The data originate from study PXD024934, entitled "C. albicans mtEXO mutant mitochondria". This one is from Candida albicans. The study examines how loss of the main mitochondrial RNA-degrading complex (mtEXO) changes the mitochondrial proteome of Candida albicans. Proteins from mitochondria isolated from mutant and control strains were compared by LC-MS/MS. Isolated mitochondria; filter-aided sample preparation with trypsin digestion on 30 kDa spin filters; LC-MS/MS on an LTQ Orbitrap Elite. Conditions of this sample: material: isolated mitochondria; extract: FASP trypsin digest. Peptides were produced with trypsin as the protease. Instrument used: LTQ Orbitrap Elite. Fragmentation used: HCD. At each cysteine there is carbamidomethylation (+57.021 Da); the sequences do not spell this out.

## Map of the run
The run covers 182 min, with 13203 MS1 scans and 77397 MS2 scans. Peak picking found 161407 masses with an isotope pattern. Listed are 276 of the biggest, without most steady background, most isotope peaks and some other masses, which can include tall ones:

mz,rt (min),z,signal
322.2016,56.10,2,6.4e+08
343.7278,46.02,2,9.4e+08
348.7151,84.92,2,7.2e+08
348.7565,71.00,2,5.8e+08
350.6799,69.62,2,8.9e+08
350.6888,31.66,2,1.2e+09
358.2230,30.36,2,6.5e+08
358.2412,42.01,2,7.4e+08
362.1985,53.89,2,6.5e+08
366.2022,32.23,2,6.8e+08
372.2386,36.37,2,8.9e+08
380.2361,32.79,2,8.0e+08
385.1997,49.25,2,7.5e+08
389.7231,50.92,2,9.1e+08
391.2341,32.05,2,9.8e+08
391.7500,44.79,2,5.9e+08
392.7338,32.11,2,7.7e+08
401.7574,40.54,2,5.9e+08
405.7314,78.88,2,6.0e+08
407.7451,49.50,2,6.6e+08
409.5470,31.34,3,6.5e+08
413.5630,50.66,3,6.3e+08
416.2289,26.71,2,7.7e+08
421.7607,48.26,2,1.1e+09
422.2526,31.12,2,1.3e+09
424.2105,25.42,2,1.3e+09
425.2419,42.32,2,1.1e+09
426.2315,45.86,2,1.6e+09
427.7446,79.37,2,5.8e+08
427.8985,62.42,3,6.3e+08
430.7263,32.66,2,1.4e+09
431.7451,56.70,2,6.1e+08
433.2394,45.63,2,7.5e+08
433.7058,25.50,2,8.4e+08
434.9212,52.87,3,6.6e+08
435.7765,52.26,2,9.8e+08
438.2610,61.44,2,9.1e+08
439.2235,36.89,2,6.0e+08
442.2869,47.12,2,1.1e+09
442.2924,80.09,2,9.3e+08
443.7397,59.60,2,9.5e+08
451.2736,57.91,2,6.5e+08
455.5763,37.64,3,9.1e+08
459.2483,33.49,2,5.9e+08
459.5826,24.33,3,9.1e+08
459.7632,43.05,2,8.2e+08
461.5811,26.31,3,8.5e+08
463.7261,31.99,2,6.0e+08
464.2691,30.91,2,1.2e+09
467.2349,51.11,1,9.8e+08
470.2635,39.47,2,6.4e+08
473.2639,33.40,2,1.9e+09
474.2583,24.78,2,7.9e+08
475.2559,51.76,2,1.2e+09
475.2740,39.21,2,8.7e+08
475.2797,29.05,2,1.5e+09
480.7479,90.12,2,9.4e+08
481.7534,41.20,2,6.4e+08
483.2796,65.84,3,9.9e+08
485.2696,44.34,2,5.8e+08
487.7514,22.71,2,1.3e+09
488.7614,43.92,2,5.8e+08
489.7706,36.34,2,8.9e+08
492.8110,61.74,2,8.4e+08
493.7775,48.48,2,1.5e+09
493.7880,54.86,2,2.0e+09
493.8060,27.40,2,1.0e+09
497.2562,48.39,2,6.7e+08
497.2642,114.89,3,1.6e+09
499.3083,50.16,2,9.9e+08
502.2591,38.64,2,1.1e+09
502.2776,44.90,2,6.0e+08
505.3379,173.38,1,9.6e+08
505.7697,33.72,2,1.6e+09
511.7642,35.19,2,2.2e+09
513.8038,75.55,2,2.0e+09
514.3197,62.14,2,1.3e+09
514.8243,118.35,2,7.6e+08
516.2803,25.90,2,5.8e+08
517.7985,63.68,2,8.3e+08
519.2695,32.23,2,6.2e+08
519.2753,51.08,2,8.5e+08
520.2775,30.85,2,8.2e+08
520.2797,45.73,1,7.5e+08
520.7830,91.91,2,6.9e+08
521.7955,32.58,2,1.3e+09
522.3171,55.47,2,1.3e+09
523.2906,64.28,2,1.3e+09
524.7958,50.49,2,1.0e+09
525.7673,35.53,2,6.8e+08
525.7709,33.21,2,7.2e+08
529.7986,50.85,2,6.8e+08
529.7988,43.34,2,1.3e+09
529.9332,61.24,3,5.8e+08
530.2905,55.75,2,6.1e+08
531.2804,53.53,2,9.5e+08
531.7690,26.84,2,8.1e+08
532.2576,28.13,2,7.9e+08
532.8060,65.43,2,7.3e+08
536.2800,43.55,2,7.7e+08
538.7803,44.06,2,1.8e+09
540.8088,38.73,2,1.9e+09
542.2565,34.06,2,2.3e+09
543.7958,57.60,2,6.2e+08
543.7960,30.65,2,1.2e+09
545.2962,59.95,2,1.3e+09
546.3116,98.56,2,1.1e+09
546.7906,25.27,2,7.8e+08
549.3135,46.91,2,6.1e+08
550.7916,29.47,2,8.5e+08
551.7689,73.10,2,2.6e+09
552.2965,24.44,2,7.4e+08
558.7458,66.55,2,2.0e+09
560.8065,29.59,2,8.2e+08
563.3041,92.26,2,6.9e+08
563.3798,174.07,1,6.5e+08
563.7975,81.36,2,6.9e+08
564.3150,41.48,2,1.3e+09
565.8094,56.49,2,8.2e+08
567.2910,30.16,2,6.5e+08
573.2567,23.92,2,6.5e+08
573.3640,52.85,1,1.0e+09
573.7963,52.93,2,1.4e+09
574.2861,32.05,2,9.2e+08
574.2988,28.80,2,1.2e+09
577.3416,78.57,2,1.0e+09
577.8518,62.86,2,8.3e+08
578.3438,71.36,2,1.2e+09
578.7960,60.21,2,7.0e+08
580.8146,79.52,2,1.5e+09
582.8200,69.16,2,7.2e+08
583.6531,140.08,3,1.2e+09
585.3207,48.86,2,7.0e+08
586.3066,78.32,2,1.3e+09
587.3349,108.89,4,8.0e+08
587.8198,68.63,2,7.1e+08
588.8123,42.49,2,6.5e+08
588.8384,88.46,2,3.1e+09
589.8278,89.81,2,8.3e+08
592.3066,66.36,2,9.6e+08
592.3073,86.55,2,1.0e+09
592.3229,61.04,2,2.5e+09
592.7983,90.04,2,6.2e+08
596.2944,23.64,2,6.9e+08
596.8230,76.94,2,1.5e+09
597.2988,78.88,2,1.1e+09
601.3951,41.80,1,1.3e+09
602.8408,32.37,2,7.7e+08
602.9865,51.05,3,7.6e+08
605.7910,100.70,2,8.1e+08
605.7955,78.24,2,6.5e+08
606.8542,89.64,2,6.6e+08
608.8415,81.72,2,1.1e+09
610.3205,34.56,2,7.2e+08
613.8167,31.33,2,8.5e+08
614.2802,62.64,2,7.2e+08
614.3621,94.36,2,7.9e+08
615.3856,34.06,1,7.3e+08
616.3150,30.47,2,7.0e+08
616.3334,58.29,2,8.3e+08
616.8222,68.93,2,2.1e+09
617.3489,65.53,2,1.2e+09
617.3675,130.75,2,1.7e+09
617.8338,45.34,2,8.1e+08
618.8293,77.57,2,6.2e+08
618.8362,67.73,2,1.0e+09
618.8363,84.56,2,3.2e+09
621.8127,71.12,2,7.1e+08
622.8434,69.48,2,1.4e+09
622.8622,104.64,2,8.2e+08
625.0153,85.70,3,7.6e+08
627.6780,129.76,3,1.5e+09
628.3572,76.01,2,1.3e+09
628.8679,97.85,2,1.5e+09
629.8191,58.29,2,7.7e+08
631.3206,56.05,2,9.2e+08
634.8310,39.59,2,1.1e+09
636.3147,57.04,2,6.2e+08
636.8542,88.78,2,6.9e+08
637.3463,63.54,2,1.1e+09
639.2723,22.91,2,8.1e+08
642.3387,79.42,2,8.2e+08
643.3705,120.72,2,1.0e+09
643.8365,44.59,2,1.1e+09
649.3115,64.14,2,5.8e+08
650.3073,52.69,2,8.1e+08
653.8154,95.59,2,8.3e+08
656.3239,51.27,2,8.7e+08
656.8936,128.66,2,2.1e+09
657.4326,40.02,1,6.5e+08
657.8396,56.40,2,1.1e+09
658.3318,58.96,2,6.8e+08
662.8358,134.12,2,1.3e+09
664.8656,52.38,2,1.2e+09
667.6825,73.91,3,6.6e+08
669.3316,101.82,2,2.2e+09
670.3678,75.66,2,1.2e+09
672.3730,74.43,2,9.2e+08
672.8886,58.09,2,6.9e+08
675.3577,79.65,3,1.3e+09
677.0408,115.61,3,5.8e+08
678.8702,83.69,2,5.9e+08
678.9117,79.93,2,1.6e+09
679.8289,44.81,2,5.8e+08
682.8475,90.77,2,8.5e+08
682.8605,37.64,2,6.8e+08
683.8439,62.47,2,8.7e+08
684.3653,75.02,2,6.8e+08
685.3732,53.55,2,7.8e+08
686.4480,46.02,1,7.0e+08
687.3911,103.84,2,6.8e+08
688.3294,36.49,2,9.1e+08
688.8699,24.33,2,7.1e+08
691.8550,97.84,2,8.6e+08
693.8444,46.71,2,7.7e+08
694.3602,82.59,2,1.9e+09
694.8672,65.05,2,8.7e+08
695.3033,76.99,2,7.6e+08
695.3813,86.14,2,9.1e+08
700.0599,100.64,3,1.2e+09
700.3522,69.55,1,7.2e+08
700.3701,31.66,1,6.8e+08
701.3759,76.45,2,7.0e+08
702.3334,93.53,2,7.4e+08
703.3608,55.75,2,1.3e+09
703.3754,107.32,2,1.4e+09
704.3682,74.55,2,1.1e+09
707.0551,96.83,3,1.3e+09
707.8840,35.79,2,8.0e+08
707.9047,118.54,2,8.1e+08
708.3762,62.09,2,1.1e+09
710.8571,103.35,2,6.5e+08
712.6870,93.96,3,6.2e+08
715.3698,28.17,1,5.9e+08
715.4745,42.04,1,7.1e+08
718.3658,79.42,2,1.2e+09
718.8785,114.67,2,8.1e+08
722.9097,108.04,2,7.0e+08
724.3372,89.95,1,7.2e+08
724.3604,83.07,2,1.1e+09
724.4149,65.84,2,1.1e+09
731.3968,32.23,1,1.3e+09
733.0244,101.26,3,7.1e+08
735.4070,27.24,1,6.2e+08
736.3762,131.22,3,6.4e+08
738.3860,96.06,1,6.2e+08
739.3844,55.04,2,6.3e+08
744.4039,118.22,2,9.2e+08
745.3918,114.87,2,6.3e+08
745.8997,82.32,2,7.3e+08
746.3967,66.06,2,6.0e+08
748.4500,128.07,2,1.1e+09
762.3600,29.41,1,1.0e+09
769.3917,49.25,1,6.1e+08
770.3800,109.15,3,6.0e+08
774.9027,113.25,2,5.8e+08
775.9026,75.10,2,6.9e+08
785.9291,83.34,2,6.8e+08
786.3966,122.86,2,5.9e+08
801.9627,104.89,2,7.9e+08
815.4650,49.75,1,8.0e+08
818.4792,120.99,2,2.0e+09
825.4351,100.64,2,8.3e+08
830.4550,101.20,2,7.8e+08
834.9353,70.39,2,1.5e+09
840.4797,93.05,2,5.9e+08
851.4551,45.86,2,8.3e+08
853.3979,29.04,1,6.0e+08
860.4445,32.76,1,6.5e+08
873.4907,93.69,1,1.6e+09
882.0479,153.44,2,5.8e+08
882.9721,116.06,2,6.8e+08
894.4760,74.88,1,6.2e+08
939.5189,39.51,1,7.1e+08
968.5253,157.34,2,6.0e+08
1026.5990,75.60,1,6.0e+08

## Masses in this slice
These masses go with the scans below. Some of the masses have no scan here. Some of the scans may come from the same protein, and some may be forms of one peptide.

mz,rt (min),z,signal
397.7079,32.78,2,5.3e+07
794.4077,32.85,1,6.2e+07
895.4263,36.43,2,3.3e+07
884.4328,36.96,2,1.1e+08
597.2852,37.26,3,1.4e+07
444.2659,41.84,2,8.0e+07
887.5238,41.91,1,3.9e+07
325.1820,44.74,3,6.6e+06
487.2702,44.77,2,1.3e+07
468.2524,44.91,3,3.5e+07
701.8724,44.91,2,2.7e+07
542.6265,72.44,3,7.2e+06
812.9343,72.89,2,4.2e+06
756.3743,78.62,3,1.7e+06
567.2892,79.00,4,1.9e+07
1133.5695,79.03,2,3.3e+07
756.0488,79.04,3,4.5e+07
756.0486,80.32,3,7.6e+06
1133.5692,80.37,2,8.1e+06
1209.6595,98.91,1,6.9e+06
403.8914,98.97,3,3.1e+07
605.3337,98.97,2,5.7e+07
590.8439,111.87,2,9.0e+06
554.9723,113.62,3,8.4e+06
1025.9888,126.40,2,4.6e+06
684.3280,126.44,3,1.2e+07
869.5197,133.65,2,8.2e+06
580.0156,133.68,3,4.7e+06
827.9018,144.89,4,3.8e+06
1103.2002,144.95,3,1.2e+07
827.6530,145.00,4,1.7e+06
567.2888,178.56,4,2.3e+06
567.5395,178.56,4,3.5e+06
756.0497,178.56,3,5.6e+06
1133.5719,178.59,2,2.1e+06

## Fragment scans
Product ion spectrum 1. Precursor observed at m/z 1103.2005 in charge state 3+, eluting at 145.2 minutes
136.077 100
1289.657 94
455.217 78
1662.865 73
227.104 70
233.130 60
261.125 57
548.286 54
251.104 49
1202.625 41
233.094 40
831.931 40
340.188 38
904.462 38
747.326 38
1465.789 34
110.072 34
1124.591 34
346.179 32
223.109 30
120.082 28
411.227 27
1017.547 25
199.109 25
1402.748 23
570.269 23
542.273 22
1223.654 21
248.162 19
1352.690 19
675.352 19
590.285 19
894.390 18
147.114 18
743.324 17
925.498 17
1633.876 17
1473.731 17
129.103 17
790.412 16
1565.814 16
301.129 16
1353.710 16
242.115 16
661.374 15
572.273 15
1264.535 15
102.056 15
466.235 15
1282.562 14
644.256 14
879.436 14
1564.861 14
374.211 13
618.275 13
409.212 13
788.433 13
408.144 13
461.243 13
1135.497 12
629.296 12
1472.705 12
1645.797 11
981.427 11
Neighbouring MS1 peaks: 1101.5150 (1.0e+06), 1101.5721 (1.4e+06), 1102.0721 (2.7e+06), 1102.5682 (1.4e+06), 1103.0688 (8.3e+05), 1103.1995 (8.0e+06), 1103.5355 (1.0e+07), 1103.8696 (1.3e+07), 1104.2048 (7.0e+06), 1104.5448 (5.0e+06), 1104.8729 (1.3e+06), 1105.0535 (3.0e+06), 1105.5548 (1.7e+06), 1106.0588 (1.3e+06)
Fragment matches:
y1+ 147.11
y2+ 248.16
y3+ 411.23
y4+ 548.29
y5+ 661.37
y6+ 790.41
y7+ 904.46
y8+ 1017.55
y10+ 1202.63
y11+ 1289.66
y12+ 1402.75
y13+ 1565.81
y14+ 1662.87
y14++ 831.93
y25++ 1472.71
b2+ 251.10
b4+ 461.24
b5+ 590.29
y1-H2O+ 129.10
b2-H2O+ 233.09
b3-H2O+ 346.18
b5-H2O+ 572.27
a2+ 223.11
internal PE-CO 199.11
internal PE 227.10
internal PY-CO 233.13
internal PY 261.13
internal HY 301.13
internal LPE 340.19
internal PYI 374.21
internal DYE 408.14
internal PELD 455.22
internal PELDYE 747.33
imm(E) 102.06
imm(H) 110.07
imm(F) 120.08
imm(Y) 136.08
Hits:
1) YSLPELDYEFSATEPYISGQINEIHYTK - 0.99

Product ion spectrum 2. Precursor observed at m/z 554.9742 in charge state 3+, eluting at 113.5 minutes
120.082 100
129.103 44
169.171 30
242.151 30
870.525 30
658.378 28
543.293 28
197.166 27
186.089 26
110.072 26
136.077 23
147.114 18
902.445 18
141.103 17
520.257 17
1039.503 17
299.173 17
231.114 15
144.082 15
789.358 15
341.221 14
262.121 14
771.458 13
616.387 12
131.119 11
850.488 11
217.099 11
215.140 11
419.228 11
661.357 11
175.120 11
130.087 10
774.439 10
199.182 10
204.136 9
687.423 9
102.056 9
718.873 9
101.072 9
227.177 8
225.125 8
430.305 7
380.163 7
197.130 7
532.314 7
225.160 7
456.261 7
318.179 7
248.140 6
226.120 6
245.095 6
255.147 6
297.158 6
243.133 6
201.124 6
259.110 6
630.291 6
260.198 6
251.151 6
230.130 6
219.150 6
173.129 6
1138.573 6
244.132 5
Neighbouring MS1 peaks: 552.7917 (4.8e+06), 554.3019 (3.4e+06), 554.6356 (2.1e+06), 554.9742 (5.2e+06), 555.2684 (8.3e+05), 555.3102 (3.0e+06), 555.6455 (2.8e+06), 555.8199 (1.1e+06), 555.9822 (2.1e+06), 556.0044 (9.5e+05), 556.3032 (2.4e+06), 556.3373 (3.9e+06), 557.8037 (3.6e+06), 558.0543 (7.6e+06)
Fragment matches:
y1+ 147.11
y2+ 204.14
y3+ 318.18
y4+ 419.23
y5+ 532.31
y6+ 661.36
y7+ 774.44
y1-H2O+ 129.10
y1-NH3+ 130.09
b2-NH3+ 259.11
b6-H2O+ 630.29
a1+ 101.07
a2+ 248.14
imm(E) 102.06
imm(F) 120.08
Hits:
1) QFGSLDKLIEITNGK - 0.99

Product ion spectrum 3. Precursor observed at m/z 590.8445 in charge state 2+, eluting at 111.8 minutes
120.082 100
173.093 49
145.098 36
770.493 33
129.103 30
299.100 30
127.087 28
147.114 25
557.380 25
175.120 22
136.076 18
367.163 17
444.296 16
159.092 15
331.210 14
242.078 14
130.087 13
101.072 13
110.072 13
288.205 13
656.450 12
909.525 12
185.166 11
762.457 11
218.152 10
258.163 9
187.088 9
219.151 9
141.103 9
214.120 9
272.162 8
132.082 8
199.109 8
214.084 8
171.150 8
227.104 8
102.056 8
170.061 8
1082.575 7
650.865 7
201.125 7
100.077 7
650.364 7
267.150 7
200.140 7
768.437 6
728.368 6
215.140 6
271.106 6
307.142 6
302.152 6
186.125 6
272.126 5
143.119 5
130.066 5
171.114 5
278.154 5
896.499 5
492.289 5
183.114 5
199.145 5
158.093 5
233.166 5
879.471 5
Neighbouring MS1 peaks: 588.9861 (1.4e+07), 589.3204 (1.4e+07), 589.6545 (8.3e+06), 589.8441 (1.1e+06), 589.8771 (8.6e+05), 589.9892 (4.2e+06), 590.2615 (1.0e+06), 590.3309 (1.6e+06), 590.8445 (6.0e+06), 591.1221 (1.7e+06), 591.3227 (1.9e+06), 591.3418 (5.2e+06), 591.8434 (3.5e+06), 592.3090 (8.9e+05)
Fragment matches:
y1+ 147.11
y7+ 762.46
y8+ 909.53
b2+ 173.09
b3+ 272.16
y1-H2O+ 129.10
y1-NH3+ 130.09
a2+ 145.10
imm(F) 120.08
Hits:
1) TAVFGFVNVVK - 0.90

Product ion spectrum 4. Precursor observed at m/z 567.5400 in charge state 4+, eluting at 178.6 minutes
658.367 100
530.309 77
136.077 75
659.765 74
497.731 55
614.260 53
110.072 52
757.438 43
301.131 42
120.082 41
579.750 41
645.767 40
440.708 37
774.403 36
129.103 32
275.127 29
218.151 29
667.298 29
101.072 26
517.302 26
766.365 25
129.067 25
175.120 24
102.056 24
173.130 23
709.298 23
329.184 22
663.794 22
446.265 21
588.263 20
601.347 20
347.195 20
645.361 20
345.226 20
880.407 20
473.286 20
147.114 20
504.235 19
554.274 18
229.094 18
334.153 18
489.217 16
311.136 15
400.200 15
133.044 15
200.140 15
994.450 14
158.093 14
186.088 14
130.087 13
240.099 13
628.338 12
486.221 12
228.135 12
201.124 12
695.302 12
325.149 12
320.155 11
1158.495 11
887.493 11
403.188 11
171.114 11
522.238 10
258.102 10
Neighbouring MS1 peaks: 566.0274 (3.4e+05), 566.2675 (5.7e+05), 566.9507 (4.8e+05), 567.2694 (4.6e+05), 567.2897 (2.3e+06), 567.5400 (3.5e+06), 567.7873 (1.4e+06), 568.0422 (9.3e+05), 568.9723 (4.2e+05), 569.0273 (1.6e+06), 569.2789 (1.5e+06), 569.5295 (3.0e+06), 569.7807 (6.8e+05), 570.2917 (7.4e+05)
Fragment matches:
y1+ 147.11
y2+ 218.15
y3+ 347.20
y4+ 446.27
y5+ 517.30
y6+ 645.36
y7+ 774.40
y8+ 887.49
b2+ 275.13
b3+ 403.19
b4+ 504.24
b5+ 667.30
b5++ 334.15
b6+ 766.37
b7+ 880.41
b7++ 440.71
b8+ 994.45
b8++ 497.73
b9++ 554.27
y1-H2O+ 129.10
y1-NH3+ 130.09
y2-H2O+ 200.14
y2-NH3+ 201.12
y3-H2O+ 329.18
y6-NH3+ 628.34
b4-H2O+ 486.22
b5-H2O++ 325.15
b8-NH3++ 489.22
internal NA-CO 158.09
internal AV 171.11
internal NA 186.09
internal NL 228.14
internal NN 229.09
imm(Q) 101.07
imm(E) 102.06
imm(H) 110.07
imm(Y) 136.08
Hits:
1) HHQTYVNNLNASIEQAVEAK with an M+1 precursor - 0.98

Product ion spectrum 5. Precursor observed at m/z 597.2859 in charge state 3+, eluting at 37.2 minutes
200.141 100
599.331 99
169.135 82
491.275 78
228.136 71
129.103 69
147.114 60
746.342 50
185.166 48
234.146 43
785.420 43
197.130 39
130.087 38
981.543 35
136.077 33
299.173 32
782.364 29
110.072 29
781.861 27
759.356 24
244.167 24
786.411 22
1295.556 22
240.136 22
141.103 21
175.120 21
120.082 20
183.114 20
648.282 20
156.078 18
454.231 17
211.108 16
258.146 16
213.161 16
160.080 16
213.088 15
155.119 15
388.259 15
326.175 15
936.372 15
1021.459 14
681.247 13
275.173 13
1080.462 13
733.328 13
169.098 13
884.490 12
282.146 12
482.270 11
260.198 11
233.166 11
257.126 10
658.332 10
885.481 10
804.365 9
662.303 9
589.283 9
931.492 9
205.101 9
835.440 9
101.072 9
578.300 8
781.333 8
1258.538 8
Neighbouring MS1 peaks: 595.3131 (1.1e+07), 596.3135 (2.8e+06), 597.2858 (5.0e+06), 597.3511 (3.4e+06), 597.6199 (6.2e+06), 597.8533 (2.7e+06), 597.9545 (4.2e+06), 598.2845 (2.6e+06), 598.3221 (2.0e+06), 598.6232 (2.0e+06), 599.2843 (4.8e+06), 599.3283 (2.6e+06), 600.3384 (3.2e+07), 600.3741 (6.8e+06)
Fragment matches:
y1+ 147.11
y2+ 234.15
y7+ 781.33
y11+ 1080.46
y13+ 1295.56
y13++ 648.28
y15++ 746.34
y16++ 781.86
b2+ 228.14
b3+ 299.17
y1-H2O+ 129.10
y1-NH3+ 130.09
b2-NH3+ 211.11
b3-NH3+ 282.15
a2+ 200.14
imm(Q) 101.07
y16++ M+1 782.36
Hits:
1) NLAPVSQGGGQPPSEDSK and a sodium ion in place of a proton (+21.982 Da), position not fixed by the fragments - 0.40
2) none of these - 0.60

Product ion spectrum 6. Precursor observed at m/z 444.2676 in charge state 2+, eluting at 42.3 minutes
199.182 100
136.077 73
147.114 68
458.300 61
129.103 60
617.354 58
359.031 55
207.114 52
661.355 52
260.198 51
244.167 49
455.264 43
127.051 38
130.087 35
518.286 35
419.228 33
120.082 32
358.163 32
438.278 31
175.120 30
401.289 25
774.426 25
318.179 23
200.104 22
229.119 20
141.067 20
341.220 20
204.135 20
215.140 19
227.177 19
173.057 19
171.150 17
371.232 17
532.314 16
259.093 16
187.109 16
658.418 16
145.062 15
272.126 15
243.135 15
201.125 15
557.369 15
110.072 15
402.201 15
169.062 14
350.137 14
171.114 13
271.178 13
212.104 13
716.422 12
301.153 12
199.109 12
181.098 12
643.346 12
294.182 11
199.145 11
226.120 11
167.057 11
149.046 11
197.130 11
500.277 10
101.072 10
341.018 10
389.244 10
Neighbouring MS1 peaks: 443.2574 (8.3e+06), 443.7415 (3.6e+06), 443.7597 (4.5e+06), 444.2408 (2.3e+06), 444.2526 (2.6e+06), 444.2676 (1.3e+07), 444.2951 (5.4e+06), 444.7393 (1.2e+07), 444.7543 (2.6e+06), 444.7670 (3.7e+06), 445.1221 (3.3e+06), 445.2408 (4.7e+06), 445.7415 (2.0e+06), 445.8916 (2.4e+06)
Against scan 2, this peptide measures about 775.38 Da lighter. Shared peaks include scan 2's y1+, y2+, y3+, y4+, y5+ and y6+.
Fragment matches:
y1+ 147.11
y2+ 204.14
y3+ 318.18
y4+ 419.23
y5+ 532.31
y6+ 661.36
b2+ 227.18
y1-H2O+ 129.10
y1-NH3+ 130.09
y2-NH3+ 187.11
y3-NH3+ 301.15
y4-NH3+ 402.20
y6-H2O+ 643.35
a2+ 199.18
Hits:
1) LIEITNGK - 0.99
Likely co-fragmented peptide: GDVVEEIK (2+), giving b2+ 173.06, y2+ 260.20, b3+ 272.13, y3+ 389.24, y4+ 518.29, y5+ 617.35, y6+ 716.42

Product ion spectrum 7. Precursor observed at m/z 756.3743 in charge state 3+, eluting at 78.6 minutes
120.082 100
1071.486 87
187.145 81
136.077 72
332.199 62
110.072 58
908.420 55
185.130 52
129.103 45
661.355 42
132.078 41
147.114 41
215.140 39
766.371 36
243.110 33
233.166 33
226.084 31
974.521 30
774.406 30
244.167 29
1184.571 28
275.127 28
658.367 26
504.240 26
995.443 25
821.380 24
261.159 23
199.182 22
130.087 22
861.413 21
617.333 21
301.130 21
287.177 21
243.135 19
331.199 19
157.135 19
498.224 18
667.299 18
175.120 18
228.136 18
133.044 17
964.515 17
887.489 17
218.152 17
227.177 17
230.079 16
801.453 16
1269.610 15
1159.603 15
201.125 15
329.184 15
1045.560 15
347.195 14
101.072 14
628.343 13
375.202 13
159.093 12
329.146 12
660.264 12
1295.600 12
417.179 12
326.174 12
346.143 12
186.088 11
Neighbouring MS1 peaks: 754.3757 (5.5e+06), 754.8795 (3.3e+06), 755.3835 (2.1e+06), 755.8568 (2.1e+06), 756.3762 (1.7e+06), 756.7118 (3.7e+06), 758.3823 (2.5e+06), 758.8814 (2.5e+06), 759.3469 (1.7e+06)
Fragment matches:
y1+ 147.11
y2+ 218.15
y3+ 347.20
y7+ 774.41
y8+ 887.49
y9+ 974.52
y10+ 1045.56
y11+ 1159.60
b2+ 275.13
b4+ 504.24
b5+ 667.30
b6+ 766.37
b8+ 995.44
b8++ 498.22
y1-H2O+ 129.10
y1-NH3+ 130.09
y2-NH3+ 201.13
y3-H2O+ 329.18
internal VNN[Deamidated] 329.15
imm(Q) 101.07
imm(H) 110.07
imm(Y) 136.08
Hits:
1) HHQTYVNN[Deamidated]LNASIEQAVEAK - 0.65
2) HHQTYVN[Deamidated]NLNASIEQAVEAK - 0.30
The fragments leave the site open.

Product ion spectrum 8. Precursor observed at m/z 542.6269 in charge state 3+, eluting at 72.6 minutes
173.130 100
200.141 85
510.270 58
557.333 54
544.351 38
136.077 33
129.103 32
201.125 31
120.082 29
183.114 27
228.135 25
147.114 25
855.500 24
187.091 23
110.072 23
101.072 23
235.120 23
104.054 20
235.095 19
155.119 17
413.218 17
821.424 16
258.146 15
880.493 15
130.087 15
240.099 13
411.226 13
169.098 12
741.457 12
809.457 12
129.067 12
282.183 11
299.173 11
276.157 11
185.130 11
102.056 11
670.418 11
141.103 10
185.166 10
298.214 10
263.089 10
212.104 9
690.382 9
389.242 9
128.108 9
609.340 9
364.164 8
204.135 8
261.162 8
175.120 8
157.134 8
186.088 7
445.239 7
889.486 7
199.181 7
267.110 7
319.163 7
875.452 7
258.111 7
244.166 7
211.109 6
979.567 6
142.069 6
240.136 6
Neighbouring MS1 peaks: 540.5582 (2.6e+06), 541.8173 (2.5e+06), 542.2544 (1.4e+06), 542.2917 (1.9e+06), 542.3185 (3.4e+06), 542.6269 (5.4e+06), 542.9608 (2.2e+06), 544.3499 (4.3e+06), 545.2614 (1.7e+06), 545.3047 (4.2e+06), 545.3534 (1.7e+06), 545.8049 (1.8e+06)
Fragment matches:
y1+ 147.11
y2+ 276.16
y3+ 413.22
y4+ 510.27
y5+ 609.34
y7+ 809.46
y8+ 880.49
b2+ 201.13
y1-H2O+ 129.10
y1-NH3+ 130.09
y2-H2O+ 258.15
b2-H2O+ 183.11
a2+ 173.13
internal PHE 364.16
imm(Q) 101.07
imm(E) 102.06
imm(H) 110.07
Hits:
1) TVEQSSIASLVPHEK with an M+1 precursor - 0.99

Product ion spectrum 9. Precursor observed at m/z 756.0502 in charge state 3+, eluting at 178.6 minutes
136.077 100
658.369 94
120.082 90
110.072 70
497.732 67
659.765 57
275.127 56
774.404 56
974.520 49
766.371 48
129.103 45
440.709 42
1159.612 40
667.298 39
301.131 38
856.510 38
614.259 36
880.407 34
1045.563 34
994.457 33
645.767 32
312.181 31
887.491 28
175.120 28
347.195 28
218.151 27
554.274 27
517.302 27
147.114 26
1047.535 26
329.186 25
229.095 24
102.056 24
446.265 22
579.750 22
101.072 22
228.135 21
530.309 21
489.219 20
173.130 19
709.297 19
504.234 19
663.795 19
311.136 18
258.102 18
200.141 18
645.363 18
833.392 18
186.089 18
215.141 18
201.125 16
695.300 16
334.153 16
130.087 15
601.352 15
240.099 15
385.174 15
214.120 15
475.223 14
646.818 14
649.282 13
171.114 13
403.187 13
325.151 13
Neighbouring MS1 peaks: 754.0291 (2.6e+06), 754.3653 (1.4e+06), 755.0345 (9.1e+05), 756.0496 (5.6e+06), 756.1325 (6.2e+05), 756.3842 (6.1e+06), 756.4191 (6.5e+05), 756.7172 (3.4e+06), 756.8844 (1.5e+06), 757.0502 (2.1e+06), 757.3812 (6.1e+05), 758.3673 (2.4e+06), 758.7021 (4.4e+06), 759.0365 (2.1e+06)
Fragment matches:
y1+ 147.11
y2+ 218.15
y3+ 347.20
y4+ 446.27
y5+ 517.30
y6+ 645.36
y7+ 774.40
y8+ 887.49
y9+ 974.52
y10+ 1045.56
y11+ 1159.61
b2+ 275.13
b3+ 403.19
b4+ 504.23
b5+ 667.30
b5++ 334.15
b6+ 766.37
b7+ 880.41
b7++ 440.71
b8+ 994.46
b8++ 497.73
b9++ 554.27
b11++ 646.82
y1-H2O+ 129.10
y1-NH3+ 130.09
y2-H2O+ 200.14
y2-NH3+ 201.13
y3-H2O+ 329.19
b3-H2O+ 385.17
b5-H2O+ 649.28
b5-H2O++ 325.15
b8-NH3++ 489.22
internal AV 171.11
internal NA 186.09
internal VN 214.12
internal NL 228.14
internal NN 229.10
imm(Q) 101.07
imm(E) 102.06
imm(H) 110.07
imm(Y) 136.08
Hits:
1) HHQTYVNNLNASIEQAVEAK - 0.99

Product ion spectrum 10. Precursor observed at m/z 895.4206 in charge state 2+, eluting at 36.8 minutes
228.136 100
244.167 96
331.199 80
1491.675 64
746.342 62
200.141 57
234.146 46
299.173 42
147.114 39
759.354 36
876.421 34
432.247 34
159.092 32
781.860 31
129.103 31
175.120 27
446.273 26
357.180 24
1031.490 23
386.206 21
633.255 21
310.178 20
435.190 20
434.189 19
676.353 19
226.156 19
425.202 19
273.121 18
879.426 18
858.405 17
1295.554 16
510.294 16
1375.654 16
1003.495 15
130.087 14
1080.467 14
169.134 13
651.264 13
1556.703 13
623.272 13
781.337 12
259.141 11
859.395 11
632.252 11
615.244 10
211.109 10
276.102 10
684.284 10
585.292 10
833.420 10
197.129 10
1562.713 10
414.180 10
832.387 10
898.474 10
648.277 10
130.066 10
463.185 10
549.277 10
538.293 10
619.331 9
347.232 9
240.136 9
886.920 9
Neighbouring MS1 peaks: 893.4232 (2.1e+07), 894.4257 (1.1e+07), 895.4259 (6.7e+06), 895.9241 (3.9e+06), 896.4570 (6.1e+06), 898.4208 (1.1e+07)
Fragment matches:
y1+ 147.11
y2+ 234.15
y6+ 684.28
y7+ 781.34
y11+ 1080.47
y13+ 1295.55
y13++ 648.28
y15+ 1491.68
y15++ 746.34
y16+ 1562.71
y16++ 781.86
b2+ 228.14
b3+ 299.17
b16+ 1556.70
y1-H2O+ 129.10
y1-NH3+ 130.09
b2-NH3+ 211.11
a2+ 200.14
internal SQG 273.12
Hits:
1) NLAPVSQGGGQPPSEDSK with a sodium ion in place of a proton (+21.982 Da) (unlocalised) - 0.40
2) none of these - 0.60

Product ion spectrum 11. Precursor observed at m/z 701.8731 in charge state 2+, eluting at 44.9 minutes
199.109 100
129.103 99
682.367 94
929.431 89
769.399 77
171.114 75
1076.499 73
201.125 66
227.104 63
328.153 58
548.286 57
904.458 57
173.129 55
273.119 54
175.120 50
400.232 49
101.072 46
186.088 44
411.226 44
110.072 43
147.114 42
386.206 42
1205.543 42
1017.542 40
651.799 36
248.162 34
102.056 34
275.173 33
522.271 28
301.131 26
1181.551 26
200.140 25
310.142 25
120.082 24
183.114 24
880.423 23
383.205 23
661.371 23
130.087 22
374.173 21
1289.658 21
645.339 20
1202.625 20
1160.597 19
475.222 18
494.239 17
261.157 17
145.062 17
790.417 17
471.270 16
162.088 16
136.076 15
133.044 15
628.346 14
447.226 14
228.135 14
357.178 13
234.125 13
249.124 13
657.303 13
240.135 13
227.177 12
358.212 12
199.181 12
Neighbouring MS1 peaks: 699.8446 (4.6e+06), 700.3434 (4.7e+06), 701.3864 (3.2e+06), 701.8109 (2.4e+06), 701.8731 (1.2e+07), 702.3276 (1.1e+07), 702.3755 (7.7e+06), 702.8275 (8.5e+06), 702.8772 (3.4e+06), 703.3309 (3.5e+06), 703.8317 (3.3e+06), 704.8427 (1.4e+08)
Against scan 1, the neutral mass is about 1904.85 Da lighter. Recurring here: scan 1's y3+, y4+, y5+, y6+, y7+, y8+, y10+ and y11+.
Fragment matches:
y1+ 147.11
y2+ 248.16
y3+ 411.23
y4+ 548.29
y5+ 661.37
y6+ 790.42
y7+ 904.46
y8+ 1017.54
y10+ 1202.63
y11+ 1289.66
b2+ 201.13
b4+ 386.21
y1-H2O+ 129.10
y1-NH3+ 130.09
b2-H2O+ 183.11
b3-H2O+ 240.14
a2+ 173.13
a4+ 358.21
internal SGQ 273.12
internal INE 357.18
internal NEIH 494.24
imm(Q) 101.07
imm(E) 102.06
imm(H) 110.07
imm(Y) 136.08
Hits:
1) ISGQINEIHYTK - 0.99

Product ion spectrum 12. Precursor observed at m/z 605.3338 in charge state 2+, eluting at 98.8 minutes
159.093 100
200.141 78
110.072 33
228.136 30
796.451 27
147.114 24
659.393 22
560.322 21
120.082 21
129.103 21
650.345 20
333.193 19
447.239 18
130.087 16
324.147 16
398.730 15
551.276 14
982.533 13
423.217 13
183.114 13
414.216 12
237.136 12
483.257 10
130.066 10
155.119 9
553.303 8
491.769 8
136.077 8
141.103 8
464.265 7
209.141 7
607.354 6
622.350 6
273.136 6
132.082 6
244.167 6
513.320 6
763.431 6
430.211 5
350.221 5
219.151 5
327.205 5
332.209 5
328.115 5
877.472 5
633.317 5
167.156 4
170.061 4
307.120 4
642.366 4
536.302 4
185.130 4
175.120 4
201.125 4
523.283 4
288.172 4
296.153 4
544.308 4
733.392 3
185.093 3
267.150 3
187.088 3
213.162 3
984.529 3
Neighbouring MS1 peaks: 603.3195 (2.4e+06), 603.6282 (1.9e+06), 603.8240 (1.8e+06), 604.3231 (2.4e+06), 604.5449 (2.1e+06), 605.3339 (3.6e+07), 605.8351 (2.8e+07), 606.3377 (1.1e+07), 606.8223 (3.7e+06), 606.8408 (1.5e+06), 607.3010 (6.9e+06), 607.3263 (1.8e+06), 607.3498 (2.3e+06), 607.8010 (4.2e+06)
Fragment matches:
y1+ 147.11
y2+ 333.19
y3+ 447.24
y4+ 560.32
y5+ 659.39
y6+ 796.45
y6++ 398.73
y7+ 982.53
y7++ 491.77
b2+ 228.14
b3+ 414.22
b4+ 551.28
b5+ 650.35
b6+ 763.43
b7+ 877.47
y1-H2O+ 129.10
y1-NH3+ 130.09
y3-NH3+ 430.21
y5-NH3+ 642.37
y7-NH3++ 483.26
b5-NH3+ 633.32
a2+ 200.14
a4+ 523.28
a5+ 622.35
internal HV-CO 209.14
internal VI 213.16
internal HV 237.14
internal WH-CO 296.15
internal WH 324.15
internal VIN 327.21
internal HVI 350.22
internal WHV 423.22
internal HVIN 464.27
internal LWHV 536.30
imm(H) 110.07
imm(W) 159.09
Hits:
1) NLWHVINWK - 0.99

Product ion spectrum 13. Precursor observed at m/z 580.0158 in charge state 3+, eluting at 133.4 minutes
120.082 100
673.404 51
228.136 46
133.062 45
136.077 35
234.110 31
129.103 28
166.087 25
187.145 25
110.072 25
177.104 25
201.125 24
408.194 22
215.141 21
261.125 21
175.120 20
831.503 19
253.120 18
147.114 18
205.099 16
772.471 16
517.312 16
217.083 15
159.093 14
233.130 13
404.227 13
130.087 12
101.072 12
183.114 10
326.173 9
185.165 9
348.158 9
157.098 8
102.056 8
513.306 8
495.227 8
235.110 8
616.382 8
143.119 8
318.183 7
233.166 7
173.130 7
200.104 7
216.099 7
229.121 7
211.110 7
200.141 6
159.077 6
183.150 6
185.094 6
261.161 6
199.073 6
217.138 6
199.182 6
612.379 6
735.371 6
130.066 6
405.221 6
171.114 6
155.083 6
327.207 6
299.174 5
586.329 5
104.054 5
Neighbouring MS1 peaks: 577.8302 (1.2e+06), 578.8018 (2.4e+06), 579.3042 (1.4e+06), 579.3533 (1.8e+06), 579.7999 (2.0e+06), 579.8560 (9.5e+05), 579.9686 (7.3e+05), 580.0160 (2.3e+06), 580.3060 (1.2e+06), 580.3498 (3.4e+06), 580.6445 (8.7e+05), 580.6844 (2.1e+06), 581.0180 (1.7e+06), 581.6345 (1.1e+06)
Fragment matches:
y1+ 175.12
y3+ 404.23
y4+ 517.31
y5+ 616.38
y6+ 673.40
y7+ 772.47
b2+ 215.14
b5+ 513.31
b6+ 612.38
a2+ 187.15
imm(Q) 101.07
Hits:
1) TLAQVVGPSIVGVITQR - 0.99

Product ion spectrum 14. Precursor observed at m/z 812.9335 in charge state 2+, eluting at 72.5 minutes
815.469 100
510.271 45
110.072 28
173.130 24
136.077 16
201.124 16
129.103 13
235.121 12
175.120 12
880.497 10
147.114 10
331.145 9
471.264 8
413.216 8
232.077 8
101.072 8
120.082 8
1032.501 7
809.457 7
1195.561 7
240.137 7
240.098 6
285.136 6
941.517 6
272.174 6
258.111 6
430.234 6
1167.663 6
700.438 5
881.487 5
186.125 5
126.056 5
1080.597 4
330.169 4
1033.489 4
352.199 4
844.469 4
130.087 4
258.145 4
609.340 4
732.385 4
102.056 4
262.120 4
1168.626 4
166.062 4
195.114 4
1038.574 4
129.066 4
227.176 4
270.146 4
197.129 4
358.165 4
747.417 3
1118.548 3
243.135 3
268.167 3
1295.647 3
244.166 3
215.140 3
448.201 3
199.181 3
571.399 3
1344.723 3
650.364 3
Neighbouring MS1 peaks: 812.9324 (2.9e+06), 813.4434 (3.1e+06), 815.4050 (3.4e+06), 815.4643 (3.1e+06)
Fragment matches:
y1+ 147.11
y3+ 413.22
y4+ 510.27
y5+ 609.34
y7+ 809.46
y8+ 880.50
b2+ 201.12
b3+ 330.17
y1-H2O+ 129.10
y1-NH3+ 130.09
y2-H2O+ 258.15
a2+ 173.13
imm(Q) 101.07
imm(E) 102.06
imm(H) 110.07
Hits:
1) TVEQSSIASLVPHEK - 0.99

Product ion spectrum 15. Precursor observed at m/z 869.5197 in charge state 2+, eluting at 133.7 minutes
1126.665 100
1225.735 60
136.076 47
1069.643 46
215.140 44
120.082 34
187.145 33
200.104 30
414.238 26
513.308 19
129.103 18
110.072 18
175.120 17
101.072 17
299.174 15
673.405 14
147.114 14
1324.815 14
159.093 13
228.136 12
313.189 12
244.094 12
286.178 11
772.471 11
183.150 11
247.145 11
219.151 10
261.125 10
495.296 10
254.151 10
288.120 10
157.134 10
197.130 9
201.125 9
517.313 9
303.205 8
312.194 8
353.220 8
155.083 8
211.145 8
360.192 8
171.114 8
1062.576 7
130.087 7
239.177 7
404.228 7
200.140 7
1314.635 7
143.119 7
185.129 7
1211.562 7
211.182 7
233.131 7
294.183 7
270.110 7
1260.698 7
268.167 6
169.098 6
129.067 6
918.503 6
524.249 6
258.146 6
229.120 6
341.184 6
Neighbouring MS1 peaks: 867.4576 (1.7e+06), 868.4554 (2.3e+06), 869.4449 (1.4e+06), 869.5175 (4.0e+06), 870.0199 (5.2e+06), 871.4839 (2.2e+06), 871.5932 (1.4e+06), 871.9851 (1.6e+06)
Same neutral mass as scan 13, at another charge and at about the same time. The peaks in common include scan 13's b2+, b5+, y1+, y3+, y4+, y6+ and y7+.
Fragment matches:
y1+ 175.12
y3+ 404.23
y4+ 517.31
y6+ 673.41
y7+ 772.47
y10+ 1069.64
y11+ 1126.67
y12+ 1225.74
y13+ 1324.82
b2+ 215.14
b3+ 286.18
b4+ 414.24
b5+ 513.31
b2-H2O+ 197.13
b3-H2O+ 268.17
b5-H2O+ 495.30
a2+ 187.15
internal GP 155.08
internal LA-CO 157.13
internal LA 185.13
internal AQ 200.10
internal QV-CO 200.14
internal SI 201.13
internal QV 228.14
internal VGP 254.15
internal AQV 299.17
internal LAQ 313.19
internal VGPS 341.18
internal VVGP 353.22
imm(Q) 101.07
Hits:
1) TLAQVVGPSIVGVITQR - 0.99

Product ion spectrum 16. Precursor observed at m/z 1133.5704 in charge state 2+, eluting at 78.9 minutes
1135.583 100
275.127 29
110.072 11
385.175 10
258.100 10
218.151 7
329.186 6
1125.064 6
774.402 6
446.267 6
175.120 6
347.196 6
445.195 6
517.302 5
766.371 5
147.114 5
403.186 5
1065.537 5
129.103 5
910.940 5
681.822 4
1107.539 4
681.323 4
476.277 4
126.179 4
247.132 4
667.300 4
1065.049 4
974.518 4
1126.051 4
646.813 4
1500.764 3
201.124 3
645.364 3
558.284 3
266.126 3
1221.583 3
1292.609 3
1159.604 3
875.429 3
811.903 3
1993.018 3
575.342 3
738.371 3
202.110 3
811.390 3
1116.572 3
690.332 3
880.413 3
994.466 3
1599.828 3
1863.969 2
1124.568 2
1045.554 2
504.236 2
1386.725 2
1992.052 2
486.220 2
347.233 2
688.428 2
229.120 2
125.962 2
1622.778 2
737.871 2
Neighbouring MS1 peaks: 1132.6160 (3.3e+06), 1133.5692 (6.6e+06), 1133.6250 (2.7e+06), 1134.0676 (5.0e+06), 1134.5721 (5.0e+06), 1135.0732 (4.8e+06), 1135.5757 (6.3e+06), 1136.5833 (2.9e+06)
Same neutral mass as scan 9, in a different charge state, but 100 min earlier. The peaks in common include that scan's y3+, y4+, y5+, y6+, y7+, y9+, y10+ and y11+.
Fragment matches:
y1+ 147.11
y2+ 218.15
y3+ 347.20
y4+ 446.27
y5+ 517.30
y6+ 645.36
y7+ 774.40
y9+ 974.52
y10+ 1045.55
y11+ 1159.60
y13+ 1386.73
y14+ 1500.76
y15+ 1599.83
y17+ 1863.97
y18+ 1992.05
y19++ 1065.05
b2+ 275.13
b3+ 403.19
b4+ 504.24
b5+ 667.30
b6+ 766.37
b7+ 880.41
b8+ 994.47
b9+ 1107.54
b10+ 1221.58
b11+ 1292.61
b11++ 646.81
b12++ 690.33
b14++ 811.39
b15++ 875.43
b16++ 910.94
y1-H2O+ 129.10
y2-NH3+ 201.12
y3-H2O+ 329.19
b3-H2O+ 385.18
b4-H2O+ 486.22
b12-H2O++ 681.32
b12-NH3++ 681.82
b13-H2O++ 737.87
b13-NH3++ 738.37
a2+ 247.13
parent-H2O++ 1124.57
parent-NH3++ 1125.06
internal VE 229.12
internal HQ 266.13
imm(H) 110.07
Hits:
1) HHQTYVNNLNASIEQAVEAK - 0.99

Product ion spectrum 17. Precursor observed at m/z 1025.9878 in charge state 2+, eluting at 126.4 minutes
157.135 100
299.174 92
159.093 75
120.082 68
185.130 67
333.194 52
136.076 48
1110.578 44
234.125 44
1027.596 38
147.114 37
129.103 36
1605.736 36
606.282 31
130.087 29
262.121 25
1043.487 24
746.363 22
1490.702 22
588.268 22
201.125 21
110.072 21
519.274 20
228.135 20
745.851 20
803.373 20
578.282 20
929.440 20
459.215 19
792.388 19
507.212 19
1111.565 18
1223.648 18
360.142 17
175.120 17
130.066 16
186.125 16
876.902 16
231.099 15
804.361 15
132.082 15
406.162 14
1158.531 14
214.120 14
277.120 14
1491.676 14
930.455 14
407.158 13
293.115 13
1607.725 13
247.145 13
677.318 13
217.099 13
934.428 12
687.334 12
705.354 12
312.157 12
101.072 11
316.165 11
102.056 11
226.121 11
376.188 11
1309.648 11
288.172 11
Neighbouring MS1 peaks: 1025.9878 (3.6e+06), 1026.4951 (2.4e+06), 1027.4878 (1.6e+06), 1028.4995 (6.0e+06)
Fragment matches:
y1+ 147.11
y2+ 333.19
y3+ 519.27
y5+ 792.39
y6+ 929.44
y7+ 1043.49
y12+ 1490.70
y12++ 745.85
y13+ 1605.74
y13++ 803.37
y14++ 876.90
b2+ 185.13
b3+ 299.17
y1-H2O+ 129.10
y1-NH3+ 130.09
y2-NH3+ 316.17
a2+ 157.14
internal IN 228.14
internal NF-CO 234.13
internal NF 262.12
imm(H) 110.07
imm(F) 120.08
imm(Y) 136.08
imm(W) 159.09
Hits:
1) AINFN[Deamidated]GGGYLNHCLWWK - 0.98

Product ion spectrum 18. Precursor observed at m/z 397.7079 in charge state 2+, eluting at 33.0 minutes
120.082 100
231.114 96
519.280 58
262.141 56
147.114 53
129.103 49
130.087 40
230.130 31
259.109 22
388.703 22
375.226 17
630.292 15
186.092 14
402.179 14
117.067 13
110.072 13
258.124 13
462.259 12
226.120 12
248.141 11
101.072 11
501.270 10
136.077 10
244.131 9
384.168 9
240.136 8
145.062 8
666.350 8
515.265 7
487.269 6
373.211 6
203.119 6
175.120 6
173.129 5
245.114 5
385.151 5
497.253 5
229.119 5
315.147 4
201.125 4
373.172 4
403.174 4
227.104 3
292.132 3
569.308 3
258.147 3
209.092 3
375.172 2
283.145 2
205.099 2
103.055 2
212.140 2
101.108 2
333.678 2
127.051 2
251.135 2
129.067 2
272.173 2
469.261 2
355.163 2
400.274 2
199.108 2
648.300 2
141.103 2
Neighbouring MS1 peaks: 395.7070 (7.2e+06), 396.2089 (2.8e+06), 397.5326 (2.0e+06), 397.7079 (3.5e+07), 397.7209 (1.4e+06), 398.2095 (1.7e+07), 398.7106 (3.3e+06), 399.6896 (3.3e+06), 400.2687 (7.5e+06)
Fragment matches:
y1+ 147.11
y2+ 262.14
y3+ 375.23
y4+ 462.26
y5+ 519.28
y6+ 666.35
y6++ 333.68
b6+ 648.30
y1-H2O+ 129.10
y1-NH3+ 130.09
y2-H2O+ 244.13
y2-NH3+ 245.11
y5-H2O+ 501.27
y5-H2O++ 251.14
b2-H2O+ 258.12
b2-NH3+ 259.11
b3-H2O+ 315.15
b4-H2O+ 402.18
b5-H2O+ 515.27
b6-H2O+ 630.29
a1+ 101.07
a2+ 248.14
parent-H2O++ 388.70
internal GS-CO 117.07
internal GS-H2O 127.05
internal GS 145.06
internal SL-CO 173.13
internal SL 201.13
internal FG 205.10
internal LD 229.12
internal GSL-H2O 240.14
internal GSL 258.15
internal FGS 292.13
internal GSLD 373.17
imm(K) 101.11
imm(F) 120.08
Hits:
1) QFGSLDK - 0.99

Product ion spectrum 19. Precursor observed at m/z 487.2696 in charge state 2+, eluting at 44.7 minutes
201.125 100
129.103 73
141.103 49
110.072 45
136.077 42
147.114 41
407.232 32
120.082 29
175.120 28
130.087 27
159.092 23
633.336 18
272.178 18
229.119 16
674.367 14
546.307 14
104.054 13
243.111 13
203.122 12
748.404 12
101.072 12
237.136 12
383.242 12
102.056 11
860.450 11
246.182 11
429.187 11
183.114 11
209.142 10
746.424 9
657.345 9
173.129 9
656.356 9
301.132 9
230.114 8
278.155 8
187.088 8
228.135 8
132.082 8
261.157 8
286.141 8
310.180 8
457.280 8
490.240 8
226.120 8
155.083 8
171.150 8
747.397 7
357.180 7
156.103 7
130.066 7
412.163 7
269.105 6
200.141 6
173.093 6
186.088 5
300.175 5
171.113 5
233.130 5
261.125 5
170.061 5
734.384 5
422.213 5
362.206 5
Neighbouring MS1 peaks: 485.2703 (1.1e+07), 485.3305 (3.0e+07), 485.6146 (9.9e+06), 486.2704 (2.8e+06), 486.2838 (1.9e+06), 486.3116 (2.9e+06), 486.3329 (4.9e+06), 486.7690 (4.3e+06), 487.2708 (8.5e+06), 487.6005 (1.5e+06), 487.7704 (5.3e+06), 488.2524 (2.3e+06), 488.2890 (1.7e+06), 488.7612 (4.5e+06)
Fragment matches:
y1+ 147.11
y2+ 246.18
y3+ 383.24
y4+ 546.31
y5+ 674.37
y6+ 860.45
b2+ 300.18
y1-H2O+ 129.10
y1-NH3+ 130.09
y5-NH3+ 657.35
y6-NH3++ 422.21
a2+ 272.18
imm(Q) 101.07
imm(H) 110.07
imm(Y) 136.08
imm(W) 159.09
Hits:
1) LWQYHVK - 0.99

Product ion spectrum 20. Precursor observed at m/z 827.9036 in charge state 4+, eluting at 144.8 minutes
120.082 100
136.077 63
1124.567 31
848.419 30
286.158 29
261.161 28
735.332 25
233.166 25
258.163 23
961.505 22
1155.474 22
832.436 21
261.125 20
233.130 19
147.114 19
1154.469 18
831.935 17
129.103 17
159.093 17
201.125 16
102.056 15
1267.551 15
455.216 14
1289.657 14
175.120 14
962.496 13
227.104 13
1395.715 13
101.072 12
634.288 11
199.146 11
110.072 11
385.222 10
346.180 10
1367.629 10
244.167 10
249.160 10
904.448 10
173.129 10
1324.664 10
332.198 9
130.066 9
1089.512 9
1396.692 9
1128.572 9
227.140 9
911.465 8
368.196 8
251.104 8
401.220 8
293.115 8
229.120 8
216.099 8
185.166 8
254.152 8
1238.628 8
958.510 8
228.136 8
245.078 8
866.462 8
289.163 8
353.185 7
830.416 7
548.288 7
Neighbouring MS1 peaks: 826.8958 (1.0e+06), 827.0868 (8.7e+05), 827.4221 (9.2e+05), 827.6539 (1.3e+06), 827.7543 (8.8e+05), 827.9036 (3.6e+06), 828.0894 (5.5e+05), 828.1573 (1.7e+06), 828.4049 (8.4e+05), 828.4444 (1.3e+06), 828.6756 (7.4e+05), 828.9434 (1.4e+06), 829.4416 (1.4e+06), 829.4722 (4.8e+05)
Fragment matches:
y1+ 147.11
y4+ 548.29
y7+ 904.45
y11+ 1289.66
y14++ 831.94
b2+ 251.10
y1-H2O+ 129.10
y9-NH3+ 1128.57
b3-H2O+ 346.18
internal PELD 455.22
imm(Q) 101.07
imm(E) 102.06
imm(H) 110.07
imm(F) 120.08
imm(Y) 136.08
y14++ M+1 832.44
Hits:
1) YSLPELDYEFSATEPYISGQINEIHYTK with an M+1 precursor - 0.60
2) none of these - 0.40

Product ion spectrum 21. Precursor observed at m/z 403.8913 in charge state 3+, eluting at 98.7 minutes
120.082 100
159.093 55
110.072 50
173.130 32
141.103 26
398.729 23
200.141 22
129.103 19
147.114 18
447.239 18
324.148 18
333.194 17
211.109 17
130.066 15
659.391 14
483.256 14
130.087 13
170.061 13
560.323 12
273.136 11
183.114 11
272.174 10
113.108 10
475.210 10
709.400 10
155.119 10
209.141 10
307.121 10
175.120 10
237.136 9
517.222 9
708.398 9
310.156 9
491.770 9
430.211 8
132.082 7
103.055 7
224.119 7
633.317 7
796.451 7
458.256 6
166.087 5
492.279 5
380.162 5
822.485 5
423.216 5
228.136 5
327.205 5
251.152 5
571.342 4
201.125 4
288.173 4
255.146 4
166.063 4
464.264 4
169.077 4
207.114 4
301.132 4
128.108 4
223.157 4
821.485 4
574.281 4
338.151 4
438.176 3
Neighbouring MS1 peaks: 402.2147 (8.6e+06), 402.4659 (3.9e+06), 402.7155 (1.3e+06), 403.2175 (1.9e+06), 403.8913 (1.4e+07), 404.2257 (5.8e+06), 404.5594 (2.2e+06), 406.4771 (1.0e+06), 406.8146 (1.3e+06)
The same neutral mass as scan 12, at another charge and at about the same time. Shared peaks include scan 12's y1+, y2+, y3+, y4+, y5+, y6+, y6++ and y7++.
Fragment matches:
y1+ 147.11
y2+ 333.19
y3+ 447.24
y3++ 224.12
y4+ 560.32
y5+ 659.39
y6+ 796.45
y6++ 398.73
y7++ 491.77
b2+ 228.14
y1-H2O+ 129.10
y1-NH3+ 130.09
y3-NH3+ 430.21
y7-NH3++ 483.26
b2-NH3+ 211.11
b5-NH3+ 633.32
a2+ 200.14
internal VIN 327.21
internal WHV 423.22
internal HVIN 464.26
imm(H) 110.07
imm(W) 159.09
Hits:
1) NLWHVINWK - 0.99

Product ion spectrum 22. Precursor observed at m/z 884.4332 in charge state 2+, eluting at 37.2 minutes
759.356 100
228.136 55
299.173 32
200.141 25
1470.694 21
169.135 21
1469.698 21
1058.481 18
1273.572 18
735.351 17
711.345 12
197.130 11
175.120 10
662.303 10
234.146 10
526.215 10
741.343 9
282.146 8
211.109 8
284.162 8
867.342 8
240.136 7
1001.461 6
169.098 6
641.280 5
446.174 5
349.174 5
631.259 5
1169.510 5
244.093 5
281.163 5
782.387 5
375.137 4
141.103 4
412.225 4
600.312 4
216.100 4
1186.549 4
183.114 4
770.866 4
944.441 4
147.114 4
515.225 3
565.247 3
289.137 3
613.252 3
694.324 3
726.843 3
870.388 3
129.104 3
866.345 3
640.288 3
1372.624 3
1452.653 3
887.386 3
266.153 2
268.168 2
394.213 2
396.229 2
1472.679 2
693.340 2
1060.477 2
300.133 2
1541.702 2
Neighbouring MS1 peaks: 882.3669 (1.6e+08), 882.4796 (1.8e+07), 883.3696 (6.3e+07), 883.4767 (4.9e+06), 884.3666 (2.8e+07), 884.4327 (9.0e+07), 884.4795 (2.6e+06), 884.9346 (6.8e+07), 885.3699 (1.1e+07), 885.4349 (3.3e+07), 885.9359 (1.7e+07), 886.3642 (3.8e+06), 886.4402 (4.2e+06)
Fragment matches:
y1+ 147.11
y2+ 234.15
y3+ 349.17
y5+ 565.25
y6+ 662.30
y7+ 759.36
y9+ 944.44
y10+ 1001.46
y11+ 1058.48
y12+ 1186.55
y13+ 1273.57
y15+ 1469.70
y15++ 735.35
y16++ 770.87
b2+ 228.14
b3+ 299.17
b4+ 396.23
y1-H2O+ 129.10
y7-H2O+ 741.34
y8-NH3+ 870.39
y12-NH3+ 1169.51
y15-NH3++ 726.84
b2-NH3+ 211.11
b3-H2O+ 281.16
b3-NH3+ 282.15
a2+ 200.14
internal AP-CO 141.10
internal AP 169.10
internal PV-CO 169.14
internal PV 197.13
internal SQ 216.10
internal PVS-H2O 266.15
internal APV 268.17
internal PVS 284.16
internal QGGG 300.13
internal PPSED 526.22
internal PPSEDS 613.25
y15+ M+1 1470.69
Hits:
1) NLAPVSQGGGQPPSEDSK - 0.99

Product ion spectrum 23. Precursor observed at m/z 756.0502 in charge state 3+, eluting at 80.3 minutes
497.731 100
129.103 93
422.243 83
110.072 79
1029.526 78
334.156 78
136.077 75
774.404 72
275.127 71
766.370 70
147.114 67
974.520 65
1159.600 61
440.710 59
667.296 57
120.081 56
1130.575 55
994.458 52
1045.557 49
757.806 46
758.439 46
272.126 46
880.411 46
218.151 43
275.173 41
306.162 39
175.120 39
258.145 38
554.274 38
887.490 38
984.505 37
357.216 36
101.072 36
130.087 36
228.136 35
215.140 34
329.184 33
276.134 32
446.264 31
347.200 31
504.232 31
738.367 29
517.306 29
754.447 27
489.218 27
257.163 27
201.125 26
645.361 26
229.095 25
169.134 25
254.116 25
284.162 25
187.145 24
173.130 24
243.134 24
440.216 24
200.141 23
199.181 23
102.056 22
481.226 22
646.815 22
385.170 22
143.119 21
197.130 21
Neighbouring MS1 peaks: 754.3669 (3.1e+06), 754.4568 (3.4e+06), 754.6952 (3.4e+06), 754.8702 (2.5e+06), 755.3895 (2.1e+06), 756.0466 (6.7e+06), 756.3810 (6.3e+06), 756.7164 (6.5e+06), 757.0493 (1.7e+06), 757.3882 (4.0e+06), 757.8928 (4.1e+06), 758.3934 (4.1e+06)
Same precursor as scan 9, but 98 min earlier. Shared peaks include that scan's y4+, y5+, y6+, y7+, y8+, y9+, y10+ and y11+.
Fragment matches:
y1+ 147.11
y2+ 218.15
y4+ 446.26
y5+ 517.31
y6+ 645.36
y7+ 774.40
y8+ 887.49
y9+ 974.52
y10+ 1045.56
y11+ 1159.60
b2+ 275.13
b4+ 504.23
b5+ 667.30
b5++ 334.16
b6+ 766.37
b7+ 880.41
b7++ 440.71
b8+ 994.46
b8++ 497.73
b9++ 554.27
b11++ 646.82
y1-H2O+ 129.10
y1-NH3+ 130.09
y2-H2O+ 200.14
y2-NH3+ 201.13
y3-H2O+ 329.18
b8-NH3++ 489.22
b13-NH3++ 738.37
internal IE-CO 215.14
internal NL 228.14
internal NN 229.10
internal IE 243.13
imm(Q) 101.07
imm(E) 102.06
imm(H) 110.07
imm(Y) 136.08
Hits:
1) HHQTYVNNLNASIEQAVEAK - 0.99

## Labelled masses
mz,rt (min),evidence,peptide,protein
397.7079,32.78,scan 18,QFGSLDK,SOD2
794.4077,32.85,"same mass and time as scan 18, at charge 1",QFGSLDK,SOD2
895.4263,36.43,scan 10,"NLAPVSQGGGQPPSEDSK, carrying a sodium ion in place of a proton (+21.982 Da) at an undetermined site (only a guess)","SOD2, if the peptide is right"
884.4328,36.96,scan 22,NLAPVSQGGGQPPSEDSK,SOD2
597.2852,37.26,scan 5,NLAPVSQGGGQPPSEDSK + a sodium ion in place of a proton (+21.982 Da) (site open) (only a guess),"SOD2, if the peptide is right"
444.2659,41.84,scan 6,LIEITNGK,SOD2
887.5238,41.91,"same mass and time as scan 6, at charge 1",LIEITNGK,SOD2
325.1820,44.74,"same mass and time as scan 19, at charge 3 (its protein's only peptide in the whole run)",LWQYHVK,HSP31 (rests on one peptide)
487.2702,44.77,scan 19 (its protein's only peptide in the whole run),LWQYHVK,HSP31 (rests on one peptide)
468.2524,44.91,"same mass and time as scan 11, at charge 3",ISGQINEIHYTK,SOD2
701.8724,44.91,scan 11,ISGQINEIHYTK,SOD2
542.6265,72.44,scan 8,TVEQSSIASLVPHEK with an M+1 precursor,Major facilitator superfamily (MFS) profile domain-containing protein (Q5API4)
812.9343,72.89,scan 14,TVEQSSIASLVPHEK,Major facilitator superfamily (MFS) profile domain-containing protein (Q5API4)
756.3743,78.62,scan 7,HHQTYVNN[Deamidated]LNASIEQAVEAK (site uncertain),SOD2
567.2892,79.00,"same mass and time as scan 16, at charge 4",HHQTYVNNLNASIEQAVEAK,SOD2
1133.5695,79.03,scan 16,HHQTYVNNLNASIEQAVEAK,SOD2
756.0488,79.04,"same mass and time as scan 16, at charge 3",HHQTYVNNLNASIEQAVEAK,SOD2
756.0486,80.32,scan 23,HHQTYVNNLNASIEQAVEAK,SOD2
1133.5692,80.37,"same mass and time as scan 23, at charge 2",HHQTYVNNLNASIEQAVEAK,SOD2
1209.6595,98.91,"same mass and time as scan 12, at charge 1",NLWHVINWK,SOD2
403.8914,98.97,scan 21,NLWHVINWK,SOD2
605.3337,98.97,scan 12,NLWHVINWK,SOD2
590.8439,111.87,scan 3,TAVFGFVNVVK,Major facilitator superfamily (MFS) profile domain-containing protein (Q5API4)
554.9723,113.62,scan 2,QFGSLDKLIEITNGK,SOD2
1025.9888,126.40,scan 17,AINFN[Deamidated]GGGYLNHCLWWK,SOD2
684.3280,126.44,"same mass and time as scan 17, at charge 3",AINFN[Deamidated]GGGYLNHCLWWK,SOD2
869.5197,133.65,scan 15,TLAQVVGPSIVGVITQR,Major facilitator superfamily (MFS) profile domain-containing protein (Q5API4)
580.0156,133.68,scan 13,TLAQVVGPSIVGVITQR,Major facilitator superfamily (MFS) profile domain-containing protein (Q5API4)
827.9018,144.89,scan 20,YSLPELDYEFSATEPYISGQINEIHYTK with an M+1 precursor (uncertain),"SOD2, if the peptide is right"
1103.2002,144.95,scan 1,YSLPELDYEFSATEPYISGQINEIHYTK,SOD2
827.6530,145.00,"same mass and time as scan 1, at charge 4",YSLPELDYEFSATEPYISGQINEIHYTK,SOD2
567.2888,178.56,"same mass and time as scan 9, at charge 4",HHQTYVNNLNASIEQAVEAK,SOD2
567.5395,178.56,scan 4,HHQTYVNNLNASIEQAVEAK with an M+1 precursor,SOD2
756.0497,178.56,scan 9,HHQTYVNNLNASIEQAVEAK,SOD2
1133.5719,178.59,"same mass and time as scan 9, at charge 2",HHQTYVNNLNASIEQAVEAK,SOD2

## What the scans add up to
- Scans 1, 2, 4, 6, 7, 9, 11, 12, 16, 17, 18, 21, 22 and 23: 9 peptides of Superoxide dismutase [Mn], mitochondrial (SOD2, O13401). These scans cover residues 36-83, 97-131, 139-153 and 218-226 of its 234 residues. Scans 5, 10 and 20 may belong here too.
- Scans 3, 8, 13, 14 and 15: 3 peptides of Major facilitator superfamily (MFS) profile domain-containing protein (CAALFM_C109220WA, Q5API4). These scans cover residues 135-149 and 396-423 of its 457 residues.